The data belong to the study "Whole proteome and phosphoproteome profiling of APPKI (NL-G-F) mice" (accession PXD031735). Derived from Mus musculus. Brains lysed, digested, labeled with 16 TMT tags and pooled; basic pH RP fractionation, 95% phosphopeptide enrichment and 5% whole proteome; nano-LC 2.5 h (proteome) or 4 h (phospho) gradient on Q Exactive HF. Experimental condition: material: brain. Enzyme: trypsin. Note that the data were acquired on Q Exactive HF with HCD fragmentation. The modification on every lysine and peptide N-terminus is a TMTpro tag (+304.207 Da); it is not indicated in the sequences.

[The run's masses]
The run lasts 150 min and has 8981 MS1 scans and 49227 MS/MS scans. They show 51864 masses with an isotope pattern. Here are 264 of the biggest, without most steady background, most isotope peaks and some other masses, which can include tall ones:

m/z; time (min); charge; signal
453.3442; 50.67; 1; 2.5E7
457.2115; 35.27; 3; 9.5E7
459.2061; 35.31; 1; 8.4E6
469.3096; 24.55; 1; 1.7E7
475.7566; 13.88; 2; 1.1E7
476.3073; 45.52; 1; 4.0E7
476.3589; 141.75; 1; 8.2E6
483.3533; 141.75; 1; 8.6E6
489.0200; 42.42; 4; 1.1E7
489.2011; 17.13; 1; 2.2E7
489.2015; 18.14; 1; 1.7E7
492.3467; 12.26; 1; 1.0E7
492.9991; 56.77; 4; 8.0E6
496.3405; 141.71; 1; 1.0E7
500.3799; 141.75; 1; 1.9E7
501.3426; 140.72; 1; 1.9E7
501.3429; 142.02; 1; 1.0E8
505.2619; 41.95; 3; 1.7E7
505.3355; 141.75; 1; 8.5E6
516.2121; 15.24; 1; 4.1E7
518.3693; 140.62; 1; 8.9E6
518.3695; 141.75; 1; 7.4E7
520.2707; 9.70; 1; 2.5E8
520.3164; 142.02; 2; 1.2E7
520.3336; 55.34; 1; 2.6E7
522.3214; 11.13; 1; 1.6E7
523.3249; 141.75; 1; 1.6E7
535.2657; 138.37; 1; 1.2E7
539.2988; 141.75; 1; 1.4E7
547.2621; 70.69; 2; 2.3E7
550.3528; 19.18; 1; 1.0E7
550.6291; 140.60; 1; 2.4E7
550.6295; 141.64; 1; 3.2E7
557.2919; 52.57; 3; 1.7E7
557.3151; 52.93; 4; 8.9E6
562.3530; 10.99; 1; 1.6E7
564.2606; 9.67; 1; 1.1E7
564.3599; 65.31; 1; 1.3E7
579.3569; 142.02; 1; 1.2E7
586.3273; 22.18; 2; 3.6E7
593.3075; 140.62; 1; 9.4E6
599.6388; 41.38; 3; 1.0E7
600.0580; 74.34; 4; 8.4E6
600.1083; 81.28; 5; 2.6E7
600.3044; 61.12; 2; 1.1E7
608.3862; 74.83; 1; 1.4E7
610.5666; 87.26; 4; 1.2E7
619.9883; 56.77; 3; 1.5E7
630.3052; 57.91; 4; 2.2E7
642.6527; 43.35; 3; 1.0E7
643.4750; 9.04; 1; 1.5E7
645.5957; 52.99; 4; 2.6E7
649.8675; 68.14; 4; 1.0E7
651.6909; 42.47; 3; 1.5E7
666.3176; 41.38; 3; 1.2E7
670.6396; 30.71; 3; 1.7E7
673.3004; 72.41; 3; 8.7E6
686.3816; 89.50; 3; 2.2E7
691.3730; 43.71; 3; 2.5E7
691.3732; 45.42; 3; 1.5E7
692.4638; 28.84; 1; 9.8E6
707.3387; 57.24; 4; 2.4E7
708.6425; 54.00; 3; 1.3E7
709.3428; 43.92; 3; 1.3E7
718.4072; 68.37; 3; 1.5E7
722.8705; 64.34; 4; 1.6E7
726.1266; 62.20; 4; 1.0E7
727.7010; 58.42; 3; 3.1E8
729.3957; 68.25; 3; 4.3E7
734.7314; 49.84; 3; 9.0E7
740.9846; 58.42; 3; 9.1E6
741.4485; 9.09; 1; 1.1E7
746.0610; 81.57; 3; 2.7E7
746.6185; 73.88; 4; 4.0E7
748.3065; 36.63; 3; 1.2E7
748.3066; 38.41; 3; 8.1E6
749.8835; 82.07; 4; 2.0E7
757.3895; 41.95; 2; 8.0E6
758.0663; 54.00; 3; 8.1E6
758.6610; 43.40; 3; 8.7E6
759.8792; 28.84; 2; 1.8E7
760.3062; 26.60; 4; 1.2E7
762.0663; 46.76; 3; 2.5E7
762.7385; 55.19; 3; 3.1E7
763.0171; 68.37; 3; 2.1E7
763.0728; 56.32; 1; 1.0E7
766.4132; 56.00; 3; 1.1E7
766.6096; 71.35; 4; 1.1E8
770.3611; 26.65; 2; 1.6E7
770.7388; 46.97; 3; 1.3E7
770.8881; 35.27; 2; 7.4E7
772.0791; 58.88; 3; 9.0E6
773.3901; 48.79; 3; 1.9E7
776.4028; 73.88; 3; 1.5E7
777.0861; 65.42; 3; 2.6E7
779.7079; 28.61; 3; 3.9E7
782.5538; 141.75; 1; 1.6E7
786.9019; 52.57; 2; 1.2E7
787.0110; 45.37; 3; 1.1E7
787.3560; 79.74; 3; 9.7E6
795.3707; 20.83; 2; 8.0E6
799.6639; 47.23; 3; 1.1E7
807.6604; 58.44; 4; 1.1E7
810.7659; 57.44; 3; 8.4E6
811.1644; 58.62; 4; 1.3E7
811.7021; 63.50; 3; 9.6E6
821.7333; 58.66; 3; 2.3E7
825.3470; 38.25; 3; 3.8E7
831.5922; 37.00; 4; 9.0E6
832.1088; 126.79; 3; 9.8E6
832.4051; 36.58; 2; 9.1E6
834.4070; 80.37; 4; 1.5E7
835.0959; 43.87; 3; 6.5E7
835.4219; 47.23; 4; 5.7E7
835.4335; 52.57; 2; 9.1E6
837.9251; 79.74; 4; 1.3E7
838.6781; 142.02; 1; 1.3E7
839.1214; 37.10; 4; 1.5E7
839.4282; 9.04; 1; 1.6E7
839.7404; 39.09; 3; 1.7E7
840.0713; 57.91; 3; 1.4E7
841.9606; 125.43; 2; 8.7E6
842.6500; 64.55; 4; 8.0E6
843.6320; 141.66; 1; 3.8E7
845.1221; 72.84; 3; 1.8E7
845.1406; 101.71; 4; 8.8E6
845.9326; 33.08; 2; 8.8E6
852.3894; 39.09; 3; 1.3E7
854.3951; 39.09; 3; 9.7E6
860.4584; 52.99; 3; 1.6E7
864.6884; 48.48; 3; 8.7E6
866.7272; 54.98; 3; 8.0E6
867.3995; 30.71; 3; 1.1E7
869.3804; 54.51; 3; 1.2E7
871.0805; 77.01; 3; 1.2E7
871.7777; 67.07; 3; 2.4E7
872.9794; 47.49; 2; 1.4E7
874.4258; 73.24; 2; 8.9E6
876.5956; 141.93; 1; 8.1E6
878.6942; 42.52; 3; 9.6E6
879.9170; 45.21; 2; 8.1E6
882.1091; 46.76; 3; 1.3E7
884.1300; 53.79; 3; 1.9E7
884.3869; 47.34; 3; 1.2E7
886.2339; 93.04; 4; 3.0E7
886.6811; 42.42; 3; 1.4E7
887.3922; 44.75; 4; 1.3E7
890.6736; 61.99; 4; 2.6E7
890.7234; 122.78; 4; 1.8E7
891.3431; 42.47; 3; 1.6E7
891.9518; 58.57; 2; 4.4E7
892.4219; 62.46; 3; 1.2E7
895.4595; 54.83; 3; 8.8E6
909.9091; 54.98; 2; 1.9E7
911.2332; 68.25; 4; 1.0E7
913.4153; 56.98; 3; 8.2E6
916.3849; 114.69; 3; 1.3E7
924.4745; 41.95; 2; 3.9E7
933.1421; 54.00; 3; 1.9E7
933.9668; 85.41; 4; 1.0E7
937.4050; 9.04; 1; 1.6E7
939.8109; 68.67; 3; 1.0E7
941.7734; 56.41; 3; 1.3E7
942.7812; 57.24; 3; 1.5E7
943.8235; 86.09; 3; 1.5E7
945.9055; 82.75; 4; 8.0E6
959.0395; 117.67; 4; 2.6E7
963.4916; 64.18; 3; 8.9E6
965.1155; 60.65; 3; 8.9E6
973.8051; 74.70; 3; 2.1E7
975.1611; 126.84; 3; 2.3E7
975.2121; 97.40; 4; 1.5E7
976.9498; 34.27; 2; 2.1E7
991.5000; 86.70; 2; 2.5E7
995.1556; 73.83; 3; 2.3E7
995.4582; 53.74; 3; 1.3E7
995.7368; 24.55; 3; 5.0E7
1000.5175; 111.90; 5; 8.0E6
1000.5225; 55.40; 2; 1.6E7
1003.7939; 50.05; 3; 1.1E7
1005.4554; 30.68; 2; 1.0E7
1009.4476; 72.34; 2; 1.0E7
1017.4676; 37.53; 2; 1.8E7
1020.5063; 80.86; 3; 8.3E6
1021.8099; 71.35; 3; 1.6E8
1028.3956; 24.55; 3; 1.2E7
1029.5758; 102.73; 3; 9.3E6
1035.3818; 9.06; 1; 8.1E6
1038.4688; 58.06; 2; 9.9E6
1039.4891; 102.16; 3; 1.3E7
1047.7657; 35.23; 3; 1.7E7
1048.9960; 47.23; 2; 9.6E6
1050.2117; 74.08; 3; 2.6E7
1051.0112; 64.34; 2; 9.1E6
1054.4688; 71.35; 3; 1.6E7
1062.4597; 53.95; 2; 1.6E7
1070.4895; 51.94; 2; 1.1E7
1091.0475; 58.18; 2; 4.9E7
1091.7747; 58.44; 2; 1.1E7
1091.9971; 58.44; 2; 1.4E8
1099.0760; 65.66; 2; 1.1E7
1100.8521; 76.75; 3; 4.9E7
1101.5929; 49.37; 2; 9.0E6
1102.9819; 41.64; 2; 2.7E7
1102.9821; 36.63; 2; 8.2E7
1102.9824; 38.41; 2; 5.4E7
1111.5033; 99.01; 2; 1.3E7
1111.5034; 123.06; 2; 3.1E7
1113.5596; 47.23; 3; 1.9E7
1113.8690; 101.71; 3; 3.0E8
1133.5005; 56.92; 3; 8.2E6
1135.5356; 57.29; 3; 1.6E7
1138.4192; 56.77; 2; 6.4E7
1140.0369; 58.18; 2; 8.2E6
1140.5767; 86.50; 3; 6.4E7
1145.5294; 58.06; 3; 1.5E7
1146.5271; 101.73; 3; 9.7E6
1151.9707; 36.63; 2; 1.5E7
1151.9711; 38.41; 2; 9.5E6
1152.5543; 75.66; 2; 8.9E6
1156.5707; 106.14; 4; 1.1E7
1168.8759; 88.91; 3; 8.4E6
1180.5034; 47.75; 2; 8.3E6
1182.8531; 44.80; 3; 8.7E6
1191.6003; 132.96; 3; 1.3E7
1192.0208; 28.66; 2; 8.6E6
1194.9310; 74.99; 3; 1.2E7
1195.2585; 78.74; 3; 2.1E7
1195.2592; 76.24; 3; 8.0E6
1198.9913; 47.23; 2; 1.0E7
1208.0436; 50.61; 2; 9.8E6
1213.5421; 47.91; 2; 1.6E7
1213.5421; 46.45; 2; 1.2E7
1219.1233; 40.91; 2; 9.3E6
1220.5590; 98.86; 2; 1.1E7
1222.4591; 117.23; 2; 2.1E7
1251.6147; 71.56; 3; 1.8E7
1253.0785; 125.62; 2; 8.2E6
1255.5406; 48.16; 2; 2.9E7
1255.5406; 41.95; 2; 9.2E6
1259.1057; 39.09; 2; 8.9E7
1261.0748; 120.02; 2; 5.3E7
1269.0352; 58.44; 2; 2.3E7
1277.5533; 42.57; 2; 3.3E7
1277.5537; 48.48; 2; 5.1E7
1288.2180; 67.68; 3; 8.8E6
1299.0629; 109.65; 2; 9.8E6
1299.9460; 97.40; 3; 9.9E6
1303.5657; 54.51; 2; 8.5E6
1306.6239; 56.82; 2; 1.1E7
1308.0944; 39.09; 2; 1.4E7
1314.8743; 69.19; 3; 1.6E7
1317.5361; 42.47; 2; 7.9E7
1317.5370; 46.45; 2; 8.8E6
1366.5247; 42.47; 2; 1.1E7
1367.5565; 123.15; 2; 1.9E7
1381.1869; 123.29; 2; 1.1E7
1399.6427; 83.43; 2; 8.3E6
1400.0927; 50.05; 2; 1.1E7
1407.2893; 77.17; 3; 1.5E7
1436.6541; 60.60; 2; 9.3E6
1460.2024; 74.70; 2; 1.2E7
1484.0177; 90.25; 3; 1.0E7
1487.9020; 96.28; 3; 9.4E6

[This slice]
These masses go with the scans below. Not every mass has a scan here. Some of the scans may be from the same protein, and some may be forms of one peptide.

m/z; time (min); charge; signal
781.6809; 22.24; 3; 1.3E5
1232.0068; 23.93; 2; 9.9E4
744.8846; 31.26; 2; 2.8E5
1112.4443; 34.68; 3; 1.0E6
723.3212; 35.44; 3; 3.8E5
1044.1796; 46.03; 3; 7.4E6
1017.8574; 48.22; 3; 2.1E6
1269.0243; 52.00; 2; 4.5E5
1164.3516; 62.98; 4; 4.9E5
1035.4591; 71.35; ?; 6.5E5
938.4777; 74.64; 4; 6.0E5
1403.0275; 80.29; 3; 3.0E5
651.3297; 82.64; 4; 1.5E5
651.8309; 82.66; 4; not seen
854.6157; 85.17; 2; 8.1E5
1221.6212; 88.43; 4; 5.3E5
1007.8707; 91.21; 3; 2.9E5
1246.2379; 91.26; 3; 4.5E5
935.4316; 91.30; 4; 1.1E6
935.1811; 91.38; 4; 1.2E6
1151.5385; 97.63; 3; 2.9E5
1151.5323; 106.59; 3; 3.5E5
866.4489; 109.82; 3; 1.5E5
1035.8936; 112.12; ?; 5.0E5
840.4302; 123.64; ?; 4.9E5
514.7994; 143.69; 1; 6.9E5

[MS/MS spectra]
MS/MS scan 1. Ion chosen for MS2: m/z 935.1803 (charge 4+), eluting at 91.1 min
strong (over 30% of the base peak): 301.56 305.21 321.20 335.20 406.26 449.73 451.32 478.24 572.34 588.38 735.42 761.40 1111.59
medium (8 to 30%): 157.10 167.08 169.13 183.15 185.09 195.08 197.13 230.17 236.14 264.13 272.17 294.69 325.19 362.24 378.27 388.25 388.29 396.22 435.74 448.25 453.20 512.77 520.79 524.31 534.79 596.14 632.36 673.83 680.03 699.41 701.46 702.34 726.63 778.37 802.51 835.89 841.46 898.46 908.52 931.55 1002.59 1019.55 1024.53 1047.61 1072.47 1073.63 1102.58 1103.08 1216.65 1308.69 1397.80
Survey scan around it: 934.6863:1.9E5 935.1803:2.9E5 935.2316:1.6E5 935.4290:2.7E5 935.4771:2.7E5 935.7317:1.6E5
Fragment annotation:
int(PV-28)	169.13
int(PV)	197.13
y2^2	294.69
intact tag	305.21
int(PVQ)	325.19
a1	378.27
int(APVQ)	396.22
b1	406.26
b5^2	449.73
y1	451.32
b6^2	478.24
b7^2	534.79
y2	588.38
b3	632.36
b9^2	673.83
y10^2	699.41
y3	701.46
b10^2	702.34
b4	761.40
y4	802.51
b5	898.46
y5	931.55
y6	1002.59
y7	1073.63
y10	1397.80
Best match: TPEEHGLYDGS[+79.9663]TDEES[+79.9663]GAPVQAAETLHK selected as M+1, probability 0.40 or TPEEHGLYDGST[+79.9663]DEES[+79.9663]GAPVQAAETLHK selected as M+1, probability 0.30 or TPEEHGLYDGS[+79.9663]T[+79.9663]DEESGAPVQAAETLHK selected as M+1, probability 0.25
Localization is not certain.
Source protein: DNA repair protein XRCC4 (Xrcc4, Q924T3)

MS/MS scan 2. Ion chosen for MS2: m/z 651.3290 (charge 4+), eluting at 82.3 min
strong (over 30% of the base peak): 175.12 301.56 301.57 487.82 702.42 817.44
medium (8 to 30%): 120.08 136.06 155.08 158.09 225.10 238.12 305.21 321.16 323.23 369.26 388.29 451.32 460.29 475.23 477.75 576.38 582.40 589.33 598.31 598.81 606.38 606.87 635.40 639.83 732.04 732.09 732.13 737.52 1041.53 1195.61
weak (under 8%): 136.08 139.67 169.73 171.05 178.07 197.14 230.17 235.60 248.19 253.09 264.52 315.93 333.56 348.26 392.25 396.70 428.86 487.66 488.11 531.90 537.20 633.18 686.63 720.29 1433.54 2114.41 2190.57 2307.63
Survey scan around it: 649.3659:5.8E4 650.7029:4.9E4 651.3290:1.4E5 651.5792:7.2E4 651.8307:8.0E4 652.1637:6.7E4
Fragment annotation:
y1-17	158.09
y1	175.12
intact tag	305.21
b1^2	369.26
y4	460.29
y8^2	477.75
b4-98^2	487.82
y5	589.33
y11^2	598.31
y11^2 M+1	598.81
y12-98^2	639.83
y6	702.42
b1	737.52
y7	817.44
y9	1041.53
y11	1195.61
Best match: KPGT[+79.9663]PGT[+79.9663]PGSHDLETALR, probability 0.99
Source protein: Trafficking kinesin-binding protein 1 (Trak1, Q6PD31)

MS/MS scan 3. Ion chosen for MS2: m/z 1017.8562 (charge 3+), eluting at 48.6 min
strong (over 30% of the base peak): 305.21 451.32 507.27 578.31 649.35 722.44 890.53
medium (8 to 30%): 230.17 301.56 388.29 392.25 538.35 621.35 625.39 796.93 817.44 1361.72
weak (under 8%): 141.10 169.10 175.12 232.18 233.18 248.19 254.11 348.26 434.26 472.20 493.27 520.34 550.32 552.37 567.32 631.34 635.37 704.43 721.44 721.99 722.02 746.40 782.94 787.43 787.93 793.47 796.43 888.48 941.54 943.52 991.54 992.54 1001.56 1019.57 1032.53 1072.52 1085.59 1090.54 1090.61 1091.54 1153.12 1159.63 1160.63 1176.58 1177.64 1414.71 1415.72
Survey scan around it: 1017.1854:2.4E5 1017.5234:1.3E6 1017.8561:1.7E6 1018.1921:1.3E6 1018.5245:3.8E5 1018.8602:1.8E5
Fragment annotation:
int(AP-28)	141.10
int(AP)	169.10
intact tag	305.21
b1	392.25
y1	451.32
int(PSSAE)	472.20
b2	507.27
y2-18	520.34
y2	538.35
a3	550.32
b3	578.31
a4	621.35
y3	625.39
b4-18	631.34
b4	649.35
y4-18	704.43
y4	722.44
b5	746.40
y5	793.47
b11-98^2	796.43
b11-98^2 M+1	796.93
b6	817.44
b7	888.48
y6	890.53
y7-18	1001.56
y7	1019.57
b9-18	1072.52
b9	1090.54
y8	1090.61
b9 M+1	1091.54
y9-18	1159.63
y9-18 M+1	1160.63
y9	1177.64
y11	1361.72
Best match: SDAAPAASDS[+79.9663]KPSSAEPAPSSK selected as M+1, probability 0.70 or SDAAPAAS[+79.9663]DSKPSSAEPAPSSK selected as M+1, probability 0.25
Localization is not certain.
Source protein: Brain acid soluble protein 1 (Basp1, Q91XV3)

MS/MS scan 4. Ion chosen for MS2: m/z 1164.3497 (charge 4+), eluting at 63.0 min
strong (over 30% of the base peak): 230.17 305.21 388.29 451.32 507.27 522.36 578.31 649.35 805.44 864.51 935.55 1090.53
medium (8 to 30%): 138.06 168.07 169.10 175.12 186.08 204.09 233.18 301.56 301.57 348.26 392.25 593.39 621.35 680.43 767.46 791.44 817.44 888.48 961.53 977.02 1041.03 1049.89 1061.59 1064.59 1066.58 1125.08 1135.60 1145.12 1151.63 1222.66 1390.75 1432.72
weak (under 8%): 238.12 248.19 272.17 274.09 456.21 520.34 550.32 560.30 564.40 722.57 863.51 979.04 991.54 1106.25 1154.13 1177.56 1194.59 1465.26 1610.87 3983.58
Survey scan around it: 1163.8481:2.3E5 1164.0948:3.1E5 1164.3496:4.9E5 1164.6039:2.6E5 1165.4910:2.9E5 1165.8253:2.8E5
Fragment annotation:
int(AP)	169.10
intact tag	305.21
b1	392.25
y1	451.32
int(PAASE)	456.21
b2	507.27
int(SK)	520.34
y2	522.36
a3	550.32
b3-18	560.30
b3	578.31
y3	593.39
a4	621.35
b4	649.35
y4	680.43
y5	767.46
b11^2	805.44
b6	817.44
y6	864.51
b7	888.48
y7	935.55
b16^2	1041.03
y16-98^2	1061.59
y8	1064.59
b9	1090.53
b18^2	1125.08
y9	1151.63
b10	1177.56
y10	1222.66
y12	1390.75
Best match: SDAAPAASDSKPSSAEPAPSSKET[+79.9663]PAASEAPSSAAK selected as M+2, probability 0.70 or SDAAPAASDSKPSSAEPAPSS[+79.9663]KETPAASEAPSSAAK selected as M+2, probability 0.25 or SDAAPAASDSKPSSAEPAPS[+79.9663]SKETPAASEAPSSAAK selected as M+2, probability 0.05
Localization is not certain.
Source protein: Brain acid soluble protein 1 (Basp1, Q91XV3)

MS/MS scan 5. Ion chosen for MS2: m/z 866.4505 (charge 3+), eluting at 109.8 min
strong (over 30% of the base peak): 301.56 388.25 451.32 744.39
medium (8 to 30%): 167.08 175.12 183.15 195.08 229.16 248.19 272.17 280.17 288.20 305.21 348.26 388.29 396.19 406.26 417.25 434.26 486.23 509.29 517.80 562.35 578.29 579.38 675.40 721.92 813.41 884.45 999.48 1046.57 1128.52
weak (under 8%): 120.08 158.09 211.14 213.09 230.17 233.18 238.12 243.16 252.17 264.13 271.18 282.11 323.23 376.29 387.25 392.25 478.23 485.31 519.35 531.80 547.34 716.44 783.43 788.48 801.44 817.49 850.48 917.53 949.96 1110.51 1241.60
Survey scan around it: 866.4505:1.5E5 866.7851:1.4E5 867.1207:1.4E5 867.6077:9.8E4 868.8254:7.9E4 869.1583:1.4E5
Fragment annotation:
intact tag	305.21
a1	406.26
b1	434.26
y1	451.32
a2	519.35
b2	547.34
y2-17	562.35
y2	579.38
b3	675.40
y3	716.44
b4	788.48
y4	817.49
b5	917.53
b6	1046.57
Best match: ELQLEELES[+79.9663]PDITHQK, probability 0.98
Source protein: Trafficking kinesin-binding protein 1 (Trak1, Q6PD31)

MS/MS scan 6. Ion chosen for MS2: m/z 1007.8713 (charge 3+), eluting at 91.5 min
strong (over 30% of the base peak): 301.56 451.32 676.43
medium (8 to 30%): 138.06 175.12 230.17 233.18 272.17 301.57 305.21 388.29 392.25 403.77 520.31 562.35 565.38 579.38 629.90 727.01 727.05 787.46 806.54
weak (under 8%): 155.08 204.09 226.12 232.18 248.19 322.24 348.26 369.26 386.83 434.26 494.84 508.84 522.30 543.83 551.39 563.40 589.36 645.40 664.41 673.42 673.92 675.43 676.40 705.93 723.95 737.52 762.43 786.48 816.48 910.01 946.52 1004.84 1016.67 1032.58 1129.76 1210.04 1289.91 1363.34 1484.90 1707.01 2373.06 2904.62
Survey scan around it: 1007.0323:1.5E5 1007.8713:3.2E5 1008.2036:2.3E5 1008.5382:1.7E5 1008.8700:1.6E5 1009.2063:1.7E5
Fragment annotation:
int(QP)	226.12
intact tag	305.21
b1^2	369.26
b2-98^2	403.77
y1	451.32
b4-98^2	508.84
y2-17	562.35
b5-98^2	565.38
y2	579.38
b6-98^2	629.90
b7-98^2	673.42
b7-98^2 M+1	673.92
y3	676.43
b8-98^2	723.95
b1	737.52
y4-18	786.48
y4-17	787.46
b2-98	806.54
b10-98^2	816.48
b12-98^2	946.52
b4-98	1016.67
y6	1032.58
b5-98	1129.76
Best match: KS[+79.9663]PLIESTANMENNQPQK, probability 0.99
Source protein: Protein phosphatase 1 regulatory subunit 12A (Ppp1r12a, Q9DBR7)

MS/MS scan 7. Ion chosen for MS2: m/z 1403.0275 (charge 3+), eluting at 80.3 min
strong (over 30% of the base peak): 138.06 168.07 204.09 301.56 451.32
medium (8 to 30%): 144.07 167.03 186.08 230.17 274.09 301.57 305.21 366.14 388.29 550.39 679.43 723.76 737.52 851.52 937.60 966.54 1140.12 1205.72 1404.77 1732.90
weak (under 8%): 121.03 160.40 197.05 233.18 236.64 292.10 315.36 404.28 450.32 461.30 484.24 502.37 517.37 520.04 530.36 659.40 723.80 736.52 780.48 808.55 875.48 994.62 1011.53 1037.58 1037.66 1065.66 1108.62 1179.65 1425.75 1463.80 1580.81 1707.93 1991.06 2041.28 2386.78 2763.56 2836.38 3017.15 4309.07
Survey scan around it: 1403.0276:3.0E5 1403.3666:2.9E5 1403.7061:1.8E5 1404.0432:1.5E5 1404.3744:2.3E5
Fragment annotation:
intact tag	305.21
y1	451.32
y2	550.39
int(PKE)	659.40
y3	679.43
b1	737.52
y4	780.48
b2	808.55
y5	851.52
int(PKESE)	875.48
b3	937.60
y6	966.54
b4	994.62
y7	1037.58
a5	1037.66
b5	1065.66
y8	1108.62
y16^2	1140.12
y9	1179.65
b7-98	1205.72
y11	1404.77
b9-98	1463.80
Best match: KAEGAGT[+79.9663]EEEGT[+79.9663]PKESEPQAAADATEVK, probability 0.90
Source protein: Brain acid soluble protein 1 (Basp1, Q91XV3)

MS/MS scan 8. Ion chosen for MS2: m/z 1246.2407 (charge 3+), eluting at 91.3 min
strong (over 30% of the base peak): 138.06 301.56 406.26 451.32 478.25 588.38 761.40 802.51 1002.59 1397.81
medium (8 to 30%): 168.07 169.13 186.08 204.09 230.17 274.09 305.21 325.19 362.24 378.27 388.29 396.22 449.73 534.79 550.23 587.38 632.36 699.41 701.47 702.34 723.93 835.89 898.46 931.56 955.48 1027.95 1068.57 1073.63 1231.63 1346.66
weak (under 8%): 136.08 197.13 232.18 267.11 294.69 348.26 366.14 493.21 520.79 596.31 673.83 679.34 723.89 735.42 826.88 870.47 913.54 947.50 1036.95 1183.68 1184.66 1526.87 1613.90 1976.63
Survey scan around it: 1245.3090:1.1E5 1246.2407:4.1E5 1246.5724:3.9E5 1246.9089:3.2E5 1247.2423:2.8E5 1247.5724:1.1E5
Fragment annotation:
immonium Y	136.08
int(PV-28)	169.13
int(PV)	197.13
int(EH)	267.11
y2^2	294.69
intact tag	305.21
int(PVQ)	325.19
a1	378.27
int(APVQ)	396.22
b1	406.26
b5^2	449.73
y1	451.32
b6^2	478.25
int(PEEH)	493.21
b7^2	534.79
int(PEEHG)	550.23
y2	588.38
int(PVQAAE)	596.31
b3	632.36
b9^2	673.83
y10^2	699.41
y3	701.47
b10^2	702.34
b4	761.40
y4	802.51
a5	870.47
b5	898.46
y5-18	913.54
y5	931.56
b6	955.48
y6	1002.59
b7	1068.57
y7	1073.63
y8-18	1183.68
y8-17	1184.66
b8	1231.63
b9	1346.66
y10	1397.81
Best match: TPEEHGLYDGS[+79.9663]TDEES[+79.9663]GAPVQAAETLHK, probability 0.35 or TPEEHGLYDGS[+79.9663]T[+79.9663]DEESGAPVQAAETLHK, probability 0.35 or TPEEHGLYDGST[+79.9663]DEES[+79.9663]GAPVQAAETLHK, probability 0.25
Localization is not certain.
Source protein: DNA repair protein XRCC4 (Xrcc4, Q924T3)

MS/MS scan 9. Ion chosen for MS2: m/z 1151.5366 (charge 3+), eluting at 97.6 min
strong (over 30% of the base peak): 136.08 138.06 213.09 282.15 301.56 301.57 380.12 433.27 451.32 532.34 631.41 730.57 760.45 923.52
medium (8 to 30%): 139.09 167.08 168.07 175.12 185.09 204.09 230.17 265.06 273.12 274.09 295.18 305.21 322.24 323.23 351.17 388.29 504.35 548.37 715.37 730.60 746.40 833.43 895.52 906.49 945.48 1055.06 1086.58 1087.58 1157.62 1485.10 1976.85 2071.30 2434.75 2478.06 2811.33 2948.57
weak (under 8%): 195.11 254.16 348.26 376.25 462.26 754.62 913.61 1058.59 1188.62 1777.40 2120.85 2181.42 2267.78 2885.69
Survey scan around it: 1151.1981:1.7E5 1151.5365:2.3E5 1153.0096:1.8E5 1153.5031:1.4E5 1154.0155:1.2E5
Fragment annotation:
immonium Y	136.08
y2-98	185.09
int(PR)	254.16
y2-18	265.06
int(SQG)	273.12
y3-98	282.15
intact tag	305.21
y3	380.12
b1	433.27
a2	504.35
b2	532.34
b3	631.41
b4	760.45
a5	895.52
b5-17	906.49
b5	923.52
a6	1058.59
b6	1086.58
b6 M+1	1087.58
b7	1157.62
b20-17^2	1188.62
Best match: QVVEYYASQGISPGAPRPSTPAM[+15.9949]T[+79.9663]PSPS[+79.9663]P, probability 0.25 or QVVEYYASQGIS[+79.9663]PGAPRPSTPAM[+15.9949]TPSPS[+79.9663]P, probability 0.20 or QVVEYYASQGISPGAPRPST[+79.9663]PAM[+15.9949]TPSPS[+79.9663]P, probability 0.20 or QVVEYYASQGISPGAPRPSTPAM[+15.9949]TPS[+79.9663]PS[+79.9663]P, probability 0.15
Localization is not certain.
Source protein: Copine-6 (Cpne6, Q9Z140), if the peptide is right

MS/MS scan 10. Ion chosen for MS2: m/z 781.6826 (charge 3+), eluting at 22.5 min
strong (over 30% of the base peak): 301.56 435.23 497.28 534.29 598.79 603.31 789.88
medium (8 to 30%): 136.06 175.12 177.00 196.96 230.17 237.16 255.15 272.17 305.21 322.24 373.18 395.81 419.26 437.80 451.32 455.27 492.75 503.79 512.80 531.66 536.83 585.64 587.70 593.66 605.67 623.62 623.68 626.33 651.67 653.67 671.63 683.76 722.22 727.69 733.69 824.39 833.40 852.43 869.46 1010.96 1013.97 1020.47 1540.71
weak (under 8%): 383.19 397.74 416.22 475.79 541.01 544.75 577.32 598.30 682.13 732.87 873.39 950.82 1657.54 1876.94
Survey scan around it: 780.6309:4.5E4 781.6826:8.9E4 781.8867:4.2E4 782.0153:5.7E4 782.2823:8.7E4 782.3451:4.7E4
Fragment annotation:
y1	175.12
y2-17	255.15
y2	272.17
intact tag	305.21
int(SRE)	373.18
int(PVAD)	383.19
b1	419.26
y7^2	435.23
y8^2	492.75
y4	497.28
b2	534.29
b3-98	603.31
y5	626.33
y7-17	852.43
y7	869.46
Best match: NDS[+79.9663]PVADM[+15.9949]EDSREPQPR, probability 0.99
Source protein: Death-inducer obliterator 1 (Dido1, Q8C9B9)

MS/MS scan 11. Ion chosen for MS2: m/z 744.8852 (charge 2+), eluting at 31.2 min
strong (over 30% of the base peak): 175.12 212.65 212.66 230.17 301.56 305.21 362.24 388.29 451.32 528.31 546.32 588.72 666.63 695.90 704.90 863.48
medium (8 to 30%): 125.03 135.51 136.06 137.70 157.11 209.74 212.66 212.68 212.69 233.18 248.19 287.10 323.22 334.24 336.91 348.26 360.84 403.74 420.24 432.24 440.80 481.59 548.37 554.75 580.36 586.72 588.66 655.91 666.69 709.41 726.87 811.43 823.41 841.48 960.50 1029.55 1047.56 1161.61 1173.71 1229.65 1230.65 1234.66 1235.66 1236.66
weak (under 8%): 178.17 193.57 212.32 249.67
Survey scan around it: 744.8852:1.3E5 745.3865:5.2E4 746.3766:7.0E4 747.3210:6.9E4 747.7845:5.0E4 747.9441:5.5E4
Fragment annotation:
intact tag	305.21
a1	334.24
b1	362.24
y5^2	432.24
y1	451.32
b3-98	528.31
y2	580.36
p-98^2	695.90
y3	709.41
b6-98	811.43
y5	863.48
y7-98	1029.55
Best match: GPS[+79.9663]PGEEK, probability 0.99
Source protein: Brefeldin A-inhibited guanine nucleotide-exchange protein 3 (Arfgef3, Q3UGY8)

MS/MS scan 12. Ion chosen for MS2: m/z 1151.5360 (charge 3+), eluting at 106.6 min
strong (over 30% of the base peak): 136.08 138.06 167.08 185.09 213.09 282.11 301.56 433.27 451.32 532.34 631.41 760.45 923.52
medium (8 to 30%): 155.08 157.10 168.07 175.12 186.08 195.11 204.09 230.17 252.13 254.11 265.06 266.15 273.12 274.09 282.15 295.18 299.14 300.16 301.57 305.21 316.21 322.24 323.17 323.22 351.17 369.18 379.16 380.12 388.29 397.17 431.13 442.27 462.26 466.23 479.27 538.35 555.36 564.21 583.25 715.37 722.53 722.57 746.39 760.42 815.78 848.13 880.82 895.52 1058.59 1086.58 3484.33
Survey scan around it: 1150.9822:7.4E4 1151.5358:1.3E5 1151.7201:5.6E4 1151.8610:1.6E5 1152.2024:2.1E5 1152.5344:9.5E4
Fragment annotation:
immonium Y	136.08
y2-98	185.09
y2-18	265.06
int(SQG)	273.12
y3-98	282.15
intact tag	305.21
int(PGAP)	323.17
y4-98	369.18
y3	380.12
b1	433.27
y5-98	466.23
int(PGAPR)	479.27
b2	532.34
y5	564.21
b3	631.41
b4	760.45
a5	895.52
b5	923.52
a6	1058.59
b6	1086.58
Best match: QVVEYYASQGIS[+79.9663]PGAPRPSTPAM[+15.9949]TPSPS[+79.9663]P, probability 0.25 or QVVEYYASQGISPGAPRPST[+79.9663]PAM[+15.9949]TPSPS[+79.9663]P, probability 0.25 or QVVEYYASQGISPGAPRPSTPAM[+15.9949]T[+79.9663]PSPS[+79.9663]P, probability 0.15 or QVVEYYASQGISPGAPRPS[+79.9663]TPAM[+15.9949]TPSPS[+79.9663]P, probability 0.05
Localization is not certain.
Source protein: Copine-6 (Cpne6, Q9Z140), if the peptide is right

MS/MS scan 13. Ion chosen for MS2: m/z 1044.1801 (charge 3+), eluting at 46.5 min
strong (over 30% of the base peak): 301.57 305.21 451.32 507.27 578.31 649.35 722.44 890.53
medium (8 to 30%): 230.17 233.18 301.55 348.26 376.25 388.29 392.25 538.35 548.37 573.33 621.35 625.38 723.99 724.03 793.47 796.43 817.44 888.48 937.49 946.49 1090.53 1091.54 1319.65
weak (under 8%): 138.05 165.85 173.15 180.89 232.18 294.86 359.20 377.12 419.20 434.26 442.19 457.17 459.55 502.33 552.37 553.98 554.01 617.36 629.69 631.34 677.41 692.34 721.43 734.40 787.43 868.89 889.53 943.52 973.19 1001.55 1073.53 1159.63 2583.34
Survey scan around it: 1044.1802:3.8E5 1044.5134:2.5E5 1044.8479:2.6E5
Fragment annotation:
intact tag	305.21
b1	392.25
int(PAASD)	442.19
y1	451.32
b2	507.27
y2	538.35
b3	578.31
a4	621.35
y3	625.38
b4-18	631.34
b4	649.35
y4	722.44
y5	793.47
b11-98^2	796.43
b6	817.44
b7	888.48
y6	890.53
y7-18	1001.55
b9	1090.53
b9 M+1	1091.54
y9-98	1159.63
Best match: SDAAPAASDS[+79.9663]KPSS[+79.9663]AEPAPSSK, probability 0.70 or SDAAPAASDS[+79.9663]KPS[+79.9663]SAEPAPSSK, probability 0.20 or SDAAPAAS[+79.9663]DSKPSS[+79.9663]AEPAPSSK, probability 0.05
Localization is not certain.
Source protein: Brain acid soluble protein 1 (Basp1, Q91XV3)

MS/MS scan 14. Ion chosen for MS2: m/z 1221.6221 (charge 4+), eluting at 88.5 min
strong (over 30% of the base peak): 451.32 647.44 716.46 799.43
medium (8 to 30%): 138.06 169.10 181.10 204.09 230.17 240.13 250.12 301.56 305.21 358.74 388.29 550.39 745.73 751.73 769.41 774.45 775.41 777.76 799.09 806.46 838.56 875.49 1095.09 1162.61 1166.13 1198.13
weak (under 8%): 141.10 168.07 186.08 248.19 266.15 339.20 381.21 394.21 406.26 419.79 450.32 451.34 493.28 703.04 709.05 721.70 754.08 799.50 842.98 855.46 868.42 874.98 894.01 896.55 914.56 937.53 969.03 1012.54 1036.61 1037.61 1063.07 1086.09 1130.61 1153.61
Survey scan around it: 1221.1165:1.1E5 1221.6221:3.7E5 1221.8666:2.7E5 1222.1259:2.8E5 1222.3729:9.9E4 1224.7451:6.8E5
Fragment annotation:
int(AP-28)	141.10
int(AP)	169.10
int(AAP)	240.13
intact tag	305.21
int(PAAV)	339.20
y4-98^2	358.74
b1	406.26
b2^2	419.79
y1	451.32
y2	550.39
y3	647.44
b15^3	709.05
y4-98	716.46
b16^3	751.73
b17^3	775.41
b18^3	799.09
b18^3 M+1	799.43
b10^2	806.46
b2	838.56
b11^2	874.98
b11^2 M+1	875.49
y6-98	914.56
b13^2	969.03
y6	1012.54
b15^2	1063.07
b17-18^2	1153.61
b17^2	1162.61
b18^2	1198.13
Best match: TKPM[+15.9949]ASVSNAHTSSTQAAPAAVTAPTLSSNQGT[+79.9663]PTS[+79.9663]PVK selected as M+1, probability 0.45 or TKPM[+15.9949]ASVSNAHTSSTQAAPAAVTAPTLSS[+79.9663]NQGTPTS[+79.9663]PVK selected as M+1, probability 0.15 or TKPM[+15.9949]ASVSNAHTSSTQAAPAAVTAPTLS[+79.9663]SNQGTPTS[+79.9663]PVK selected as M+1, probability 0.10 or TKPM[+15.9949]ASVSNAHTSSTQAAPAAVT[+79.9663]APTLSSNQGTPTS[+79.9663]PVK selected as M+1, probability 0.10
Localization is not certain.
Source protein: Protein phosphatase 1 regulatory subunit 12A (Ppp1r12a, Q9DBR7), if the peptide is right

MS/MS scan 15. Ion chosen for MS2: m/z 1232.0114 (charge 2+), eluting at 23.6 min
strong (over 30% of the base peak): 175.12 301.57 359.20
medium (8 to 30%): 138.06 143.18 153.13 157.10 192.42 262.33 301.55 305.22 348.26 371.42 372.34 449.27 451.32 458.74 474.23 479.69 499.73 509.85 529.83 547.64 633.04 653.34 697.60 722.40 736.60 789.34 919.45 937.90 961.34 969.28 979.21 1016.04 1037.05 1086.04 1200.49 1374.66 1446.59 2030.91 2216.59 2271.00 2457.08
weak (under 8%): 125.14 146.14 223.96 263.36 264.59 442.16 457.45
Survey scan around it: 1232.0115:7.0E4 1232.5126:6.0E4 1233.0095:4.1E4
Fragment annotation:
y1	175.12
intact tag	305.22
y3	359.20
b2	449.27
y4	474.23
y7	789.34
b7-98	919.45
y14	1446.59
Best match: GSEGSQS[+79.9663]PGSSVDDAEDDPSR, probability 0.60 or GSEGS[+79.9663]QSPGSSVDDAEDDPSR, probability 0.25
Localization is not certain.
Source protein: Zinc finger protein ZFPM1 (Zfpm1, O35615)

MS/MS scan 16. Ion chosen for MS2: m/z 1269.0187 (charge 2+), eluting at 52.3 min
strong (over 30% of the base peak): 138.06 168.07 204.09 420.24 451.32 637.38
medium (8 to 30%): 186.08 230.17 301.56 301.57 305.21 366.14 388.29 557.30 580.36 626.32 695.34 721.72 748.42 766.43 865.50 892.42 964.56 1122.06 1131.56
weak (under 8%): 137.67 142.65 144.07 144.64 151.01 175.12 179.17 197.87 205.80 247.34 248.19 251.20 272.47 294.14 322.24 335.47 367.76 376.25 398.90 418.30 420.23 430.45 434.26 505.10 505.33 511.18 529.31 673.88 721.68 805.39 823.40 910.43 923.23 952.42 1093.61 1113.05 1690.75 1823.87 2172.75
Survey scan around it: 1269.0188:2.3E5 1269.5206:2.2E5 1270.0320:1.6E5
Fragment annotation:
intact tag	305.21
b1	420.24
y1	451.32
a2	529.31
b2	557.30
y2	580.36
b3-98	626.32
y3	637.38
y4-18	748.42
y4	766.43
y5	865.50
y6	964.56
y7	1093.61
Best match: DHS[+79.9663]S[+79.9663]QS[+79.9663]EEEVVEGEK, probability 0.95
Source protein: BCL2/adenovirus E1B 19 kDa protein-interacting protein 3-like (Bnip3l, Q9Z2F7)

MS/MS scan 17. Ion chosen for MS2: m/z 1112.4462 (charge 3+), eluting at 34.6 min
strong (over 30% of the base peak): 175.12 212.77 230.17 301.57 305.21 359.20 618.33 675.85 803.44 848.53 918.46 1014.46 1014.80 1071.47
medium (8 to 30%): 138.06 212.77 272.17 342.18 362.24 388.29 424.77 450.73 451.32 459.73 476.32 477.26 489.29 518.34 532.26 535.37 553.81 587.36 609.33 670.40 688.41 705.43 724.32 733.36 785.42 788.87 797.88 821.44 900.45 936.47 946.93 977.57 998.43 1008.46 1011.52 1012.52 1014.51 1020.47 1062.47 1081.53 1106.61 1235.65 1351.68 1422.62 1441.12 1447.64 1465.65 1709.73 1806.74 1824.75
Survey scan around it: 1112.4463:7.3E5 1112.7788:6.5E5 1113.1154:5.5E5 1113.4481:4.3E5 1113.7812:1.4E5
Fragment annotation:
y1	175.12
intact tag	305.21
y3-17	342.18
y3	359.20
b1	362.24
y5^2	424.77
b6-98^2	459.73
y6^2	489.29
b2	518.34
y7^2	553.81
b3-98	587.36
y8-18^2	609.33
y8^2	618.33
y9^2	675.85
b4-98	688.41
y10^2	733.36
y11-18^2	788.87
y11^2	797.88
b5-98	803.44
y5	848.53
b6-98	918.46
y6	977.57
b6-18	998.43
y7	1106.61
y8	1235.65
Best match: GRS[+79.9663]TDDY[+79.9663]S[+79.9663]EADEDDEEEGKPSR, probability 0.60 or GRST[+79.9663]DDY[+79.9663]S[+79.9663]EADEDDEEEGKPSR, probability 0.35
Localization is not certain.
Source protein: Remodeling and spacing factor 1 (Rsf1, E9PWW9)

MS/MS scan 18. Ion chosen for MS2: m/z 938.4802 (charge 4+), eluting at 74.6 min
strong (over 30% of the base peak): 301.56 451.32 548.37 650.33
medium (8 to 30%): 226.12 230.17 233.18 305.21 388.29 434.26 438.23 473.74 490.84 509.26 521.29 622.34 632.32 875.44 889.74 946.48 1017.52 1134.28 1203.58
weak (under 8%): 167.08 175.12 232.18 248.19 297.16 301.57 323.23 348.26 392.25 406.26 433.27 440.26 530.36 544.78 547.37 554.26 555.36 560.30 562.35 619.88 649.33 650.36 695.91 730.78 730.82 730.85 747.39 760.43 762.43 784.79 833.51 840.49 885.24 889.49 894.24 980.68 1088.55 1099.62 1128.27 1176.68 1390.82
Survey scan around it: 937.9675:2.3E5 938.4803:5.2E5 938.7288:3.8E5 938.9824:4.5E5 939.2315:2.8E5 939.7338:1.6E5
Fragment annotation:
int(PQ)	226.12
int(PQA)	297.16
intact tag	305.21
a1	406.26
b1	434.26
y1	451.32
y3^2	490.84
b2	521.29
y2-18	530.36
y2	548.37
int(PQAAAD)	554.26
y4^2	555.36
int(KE)	562.35
y5^2	619.88
a3	622.34
b3-18	632.32
b3	650.33
b4	747.39
b5	875.44
b6	946.48
y3	980.68
b7	1017.52
b8	1088.55
b9	1203.58
Best match: ESEPQAAADATEVKES[+79.9663]T[+79.9663]EEKPK, probability 0.40 or ESEPQAAADAT[+79.9663]EVKES[+79.9663]TEEKPK, probability 0.40 or ESEPQAAADAT[+79.9663]EVKEST[+79.9663]EEKPK, probability 0.20
Localization is not certain.
Source protein: Brain acid soluble protein 1 (Basp1, Q91XV3)

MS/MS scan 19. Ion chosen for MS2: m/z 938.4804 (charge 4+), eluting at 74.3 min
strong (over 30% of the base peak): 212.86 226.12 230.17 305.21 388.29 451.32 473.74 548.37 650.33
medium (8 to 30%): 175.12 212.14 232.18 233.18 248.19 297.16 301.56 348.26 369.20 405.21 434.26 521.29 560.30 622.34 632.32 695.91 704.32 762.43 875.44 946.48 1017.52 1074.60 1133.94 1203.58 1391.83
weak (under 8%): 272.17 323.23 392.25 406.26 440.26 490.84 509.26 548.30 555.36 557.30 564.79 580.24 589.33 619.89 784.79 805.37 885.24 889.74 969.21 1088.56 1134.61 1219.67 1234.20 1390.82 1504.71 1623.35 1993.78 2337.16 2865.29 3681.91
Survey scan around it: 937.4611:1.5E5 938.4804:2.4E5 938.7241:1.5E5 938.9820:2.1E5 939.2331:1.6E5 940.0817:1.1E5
Fragment annotation:
int(PQA)	297.16
intact tag	305.21
a1	406.26
b1	434.26
y1	451.32
y3^2	490.84
b2	521.29
y2	548.37
y4^2	555.36
y5^2	619.89
a3	622.34
b3-18	632.32
b3	650.33
b5	875.44
b6	946.48
b7	1017.52
b8	1088.56
b9	1203.58
b12	1504.71
Best match: ESEPQAAADATEVKES[+79.9663]T[+79.9663]EEKPK, probability 0.75 or ESEPQAAADAT[+79.9663]EVKES[+79.9663]TEEKPK, probability 0.15 or ESEPQAAADAT[+79.9663]EVKEST[+79.9663]EEKPK, probability 0.10
Localization is not certain.
Source protein: Brain acid soluble protein 1 (Basp1, Q91XV3)

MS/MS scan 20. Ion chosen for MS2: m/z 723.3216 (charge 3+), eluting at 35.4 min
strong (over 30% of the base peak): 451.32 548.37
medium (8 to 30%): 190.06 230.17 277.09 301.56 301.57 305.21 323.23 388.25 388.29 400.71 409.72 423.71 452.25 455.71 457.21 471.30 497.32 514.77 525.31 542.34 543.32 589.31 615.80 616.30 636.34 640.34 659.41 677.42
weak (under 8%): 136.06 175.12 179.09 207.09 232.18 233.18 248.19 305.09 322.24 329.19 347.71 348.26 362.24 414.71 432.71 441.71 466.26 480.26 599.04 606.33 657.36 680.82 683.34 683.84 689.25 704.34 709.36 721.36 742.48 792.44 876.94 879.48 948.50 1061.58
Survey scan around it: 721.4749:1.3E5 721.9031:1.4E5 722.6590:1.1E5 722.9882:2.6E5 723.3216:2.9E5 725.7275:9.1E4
Fragment annotation: no ion series assigned
Best match: unassigned

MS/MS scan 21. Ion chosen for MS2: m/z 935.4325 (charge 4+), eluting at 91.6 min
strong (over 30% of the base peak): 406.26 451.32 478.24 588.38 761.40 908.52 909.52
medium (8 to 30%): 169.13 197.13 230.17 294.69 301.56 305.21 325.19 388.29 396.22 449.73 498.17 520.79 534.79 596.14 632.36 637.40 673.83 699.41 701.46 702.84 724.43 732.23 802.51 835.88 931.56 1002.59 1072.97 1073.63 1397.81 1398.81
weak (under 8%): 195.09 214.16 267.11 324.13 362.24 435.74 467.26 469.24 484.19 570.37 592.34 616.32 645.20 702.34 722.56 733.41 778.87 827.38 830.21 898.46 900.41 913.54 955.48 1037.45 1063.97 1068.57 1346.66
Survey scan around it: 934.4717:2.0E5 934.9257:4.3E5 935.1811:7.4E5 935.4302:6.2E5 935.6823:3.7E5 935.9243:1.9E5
Fragment annotation:
int(PV-28)	169.13
int(HG)	195.09
int(PV)	197.13
int(EH)	267.11
y2^2	294.69
intact tag	305.21
int(EHG)	324.13
int(PVQ)	325.19
int(APVQ)	396.22
b1	406.26
b5^2	449.73
y1	451.32
int(PVQAA)	467.26
b6-18^2	469.24
b6^2	478.24
b7^2	534.79
y2-18	570.37
y2	588.38
y8-18^2	592.34
b8^2	616.32
b3	632.36
b9^2	673.83
y10^2	699.41
y3	701.46
b10^2	702.34
b10^2 M+1	702.84
a4	733.41
b4	761.40
y4	802.51
b5	898.46
y5-18	913.54
y5	931.56
b6	955.48
y6	1002.59
b7	1068.57
y7	1073.63
b9	1346.66
y10	1397.81
y10 M+1	1398.81
Best match: TPEEHGLYDGS[+79.9663]TDEES[+79.9663]GAPVQAAETLHK selected as M+2, probability 0.40 or TPEEHGLYDGS[+79.9663]T[+79.9663]DEESGAPVQAAETLHK selected as M+2, probability 0.30 or TPEEHGLYDGST[+79.9663]DEES[+79.9663]GAPVQAAETLHK selected as M+2, probability 0.30
Localization is not certain.
Source protein: DNA repair protein XRCC4 (Xrcc4, Q924T3)

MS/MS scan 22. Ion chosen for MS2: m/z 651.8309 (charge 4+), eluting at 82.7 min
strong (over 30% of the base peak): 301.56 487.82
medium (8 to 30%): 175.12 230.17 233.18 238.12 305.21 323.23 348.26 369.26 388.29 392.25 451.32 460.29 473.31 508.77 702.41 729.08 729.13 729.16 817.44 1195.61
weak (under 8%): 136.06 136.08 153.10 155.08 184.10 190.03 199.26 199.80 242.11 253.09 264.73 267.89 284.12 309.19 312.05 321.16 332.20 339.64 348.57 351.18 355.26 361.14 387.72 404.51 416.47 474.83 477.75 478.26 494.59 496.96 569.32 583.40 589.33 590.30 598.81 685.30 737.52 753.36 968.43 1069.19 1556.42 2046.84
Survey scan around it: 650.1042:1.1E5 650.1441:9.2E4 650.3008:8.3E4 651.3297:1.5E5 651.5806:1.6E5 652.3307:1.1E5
Fragment annotation:
y1	175.12
int(PGS)	242.11
intact tag	305.21
b1^2	369.26
y4	460.29
y8^2	477.75
y8^2 M+1	478.26
b4-98^2	487.82
y5	589.33
y6	702.41
b1	737.52
y7	817.44
y11	1195.61
Best match: KPGT[+79.9663]PGT[+79.9663]PGSHDLETALR selected as M+2, probability 0.95
Source protein: Trafficking kinesin-binding protein 1 (Trak1, Q6PD31)

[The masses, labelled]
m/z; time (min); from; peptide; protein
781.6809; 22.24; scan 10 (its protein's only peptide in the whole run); NDS[+79.9663]PVADM[+15.9949]EDSREPQPR; Dido1 (rests on one peptide)
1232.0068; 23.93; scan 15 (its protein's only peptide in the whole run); GSEGSQS[+79.9663]PGSSVDDAEDDPSR (site uncertain); Zfpm1 (rests on one peptide)
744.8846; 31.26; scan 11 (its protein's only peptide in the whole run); GPS[+79.9663]PGEEK; Arfgef3 (rests on one peptide)
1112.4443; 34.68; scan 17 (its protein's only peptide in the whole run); GRS[+79.9663]TDDY[+79.9663]S[+79.9663]EADEDDEEEGKPSR (site uncertain); Rsf1 (rests on one peptide)
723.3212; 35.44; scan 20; unknown; -
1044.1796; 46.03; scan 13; SDAAPAASDS[+79.9663]KPSS[+79.9663]AEPAPSSK (site uncertain); Basp1
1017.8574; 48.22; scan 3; SDAAPAASDS[+79.9663]KPSSAEPAPSSK selected as M+1 (site uncertain); Basp1
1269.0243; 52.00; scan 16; DHS[+79.9663]S[+79.9663]QS[+79.9663]EEEVVEGEK; Bnip3l
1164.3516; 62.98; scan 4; SDAAPAASDSKPSSAEPAPSSKET[+79.9663]PAASEAPSSAAK selected as M+2 (site uncertain); Basp1
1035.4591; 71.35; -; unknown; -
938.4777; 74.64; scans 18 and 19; ESEPQAAADATEVKES[+79.9663]T[+79.9663]EEKPK (site uncertain); Basp1
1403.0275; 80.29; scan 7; KAEGAGT[+79.9663]EEEGT[+79.9663]PKESEPQAAADATEVK; Basp1
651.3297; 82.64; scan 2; KPGT[+79.9663]PGT[+79.9663]PGSHDLETALR; Trak1
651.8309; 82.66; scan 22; KPGT[+79.9663]PGT[+79.9663]PGSHDLETALR selected as M+2; Trak1
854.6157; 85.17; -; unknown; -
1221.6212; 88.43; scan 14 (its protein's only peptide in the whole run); TKPM[+15.9949]ASVSNAHTSSTQAAPAAVTAPTLSSNQGT[+79.9663]PTS[+79.9663]PVK selected as M+1 (only a guess); Ppp1r12a, if the peptide is right (rests on one peptide)
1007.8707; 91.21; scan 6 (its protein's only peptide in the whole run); KS[+79.9663]PLIESTANMENNQPQK; Ppp1r12a (rests on one peptide)
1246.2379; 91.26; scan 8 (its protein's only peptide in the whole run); TPEEHGLYDGS[+79.9663]TDEES[+79.9663]GAPVQAAETLHK (site uncertain); Xrcc4 (rests on one peptide)
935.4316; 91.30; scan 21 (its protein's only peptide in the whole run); TPEEHGLYDGS[+79.9663]TDEES[+79.9663]GAPVQAAETLHK selected as M+2 (site uncertain); Xrcc4 (rests on one peptide)
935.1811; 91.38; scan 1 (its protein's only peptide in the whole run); TPEEHGLYDGS[+79.9663]TDEES[+79.9663]GAPVQAAETLHK selected as M+1 (site uncertain); Xrcc4 (rests on one peptide)
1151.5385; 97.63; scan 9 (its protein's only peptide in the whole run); QVVEYYASQGISPGAPRPSTPAM[+15.9949]T[+79.9663]PSPS[+79.9663]P (only a guess); Cpne6, if the peptide is right (rests on one peptide)
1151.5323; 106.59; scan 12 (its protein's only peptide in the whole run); QVVEYYASQGIS[+79.9663]PGAPRPSTPAM[+15.9949]TPSPS[+79.9663]P (only a guess); Cpne6, if the peptide is right (rests on one peptide)
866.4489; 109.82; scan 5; ELQLEELES[+79.9663]PDITHQK; Trak1
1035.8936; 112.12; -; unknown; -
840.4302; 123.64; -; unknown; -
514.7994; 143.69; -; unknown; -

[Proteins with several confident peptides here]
- Scans 2, 5 and 22: 2 peptides of Trafficking kinesin-binding protein 1 (Trak1, Q6PD31). These scans cover residues 382-397 and 480-497 of its 939 residues.
- Scans 3, 4, 7, 13, 18 and 19: 4 peptides of Brain acid soluble protein 1 (Basp1, Q91XV3). These scans cover residues 25-60 and 160-195 of its 226 residues.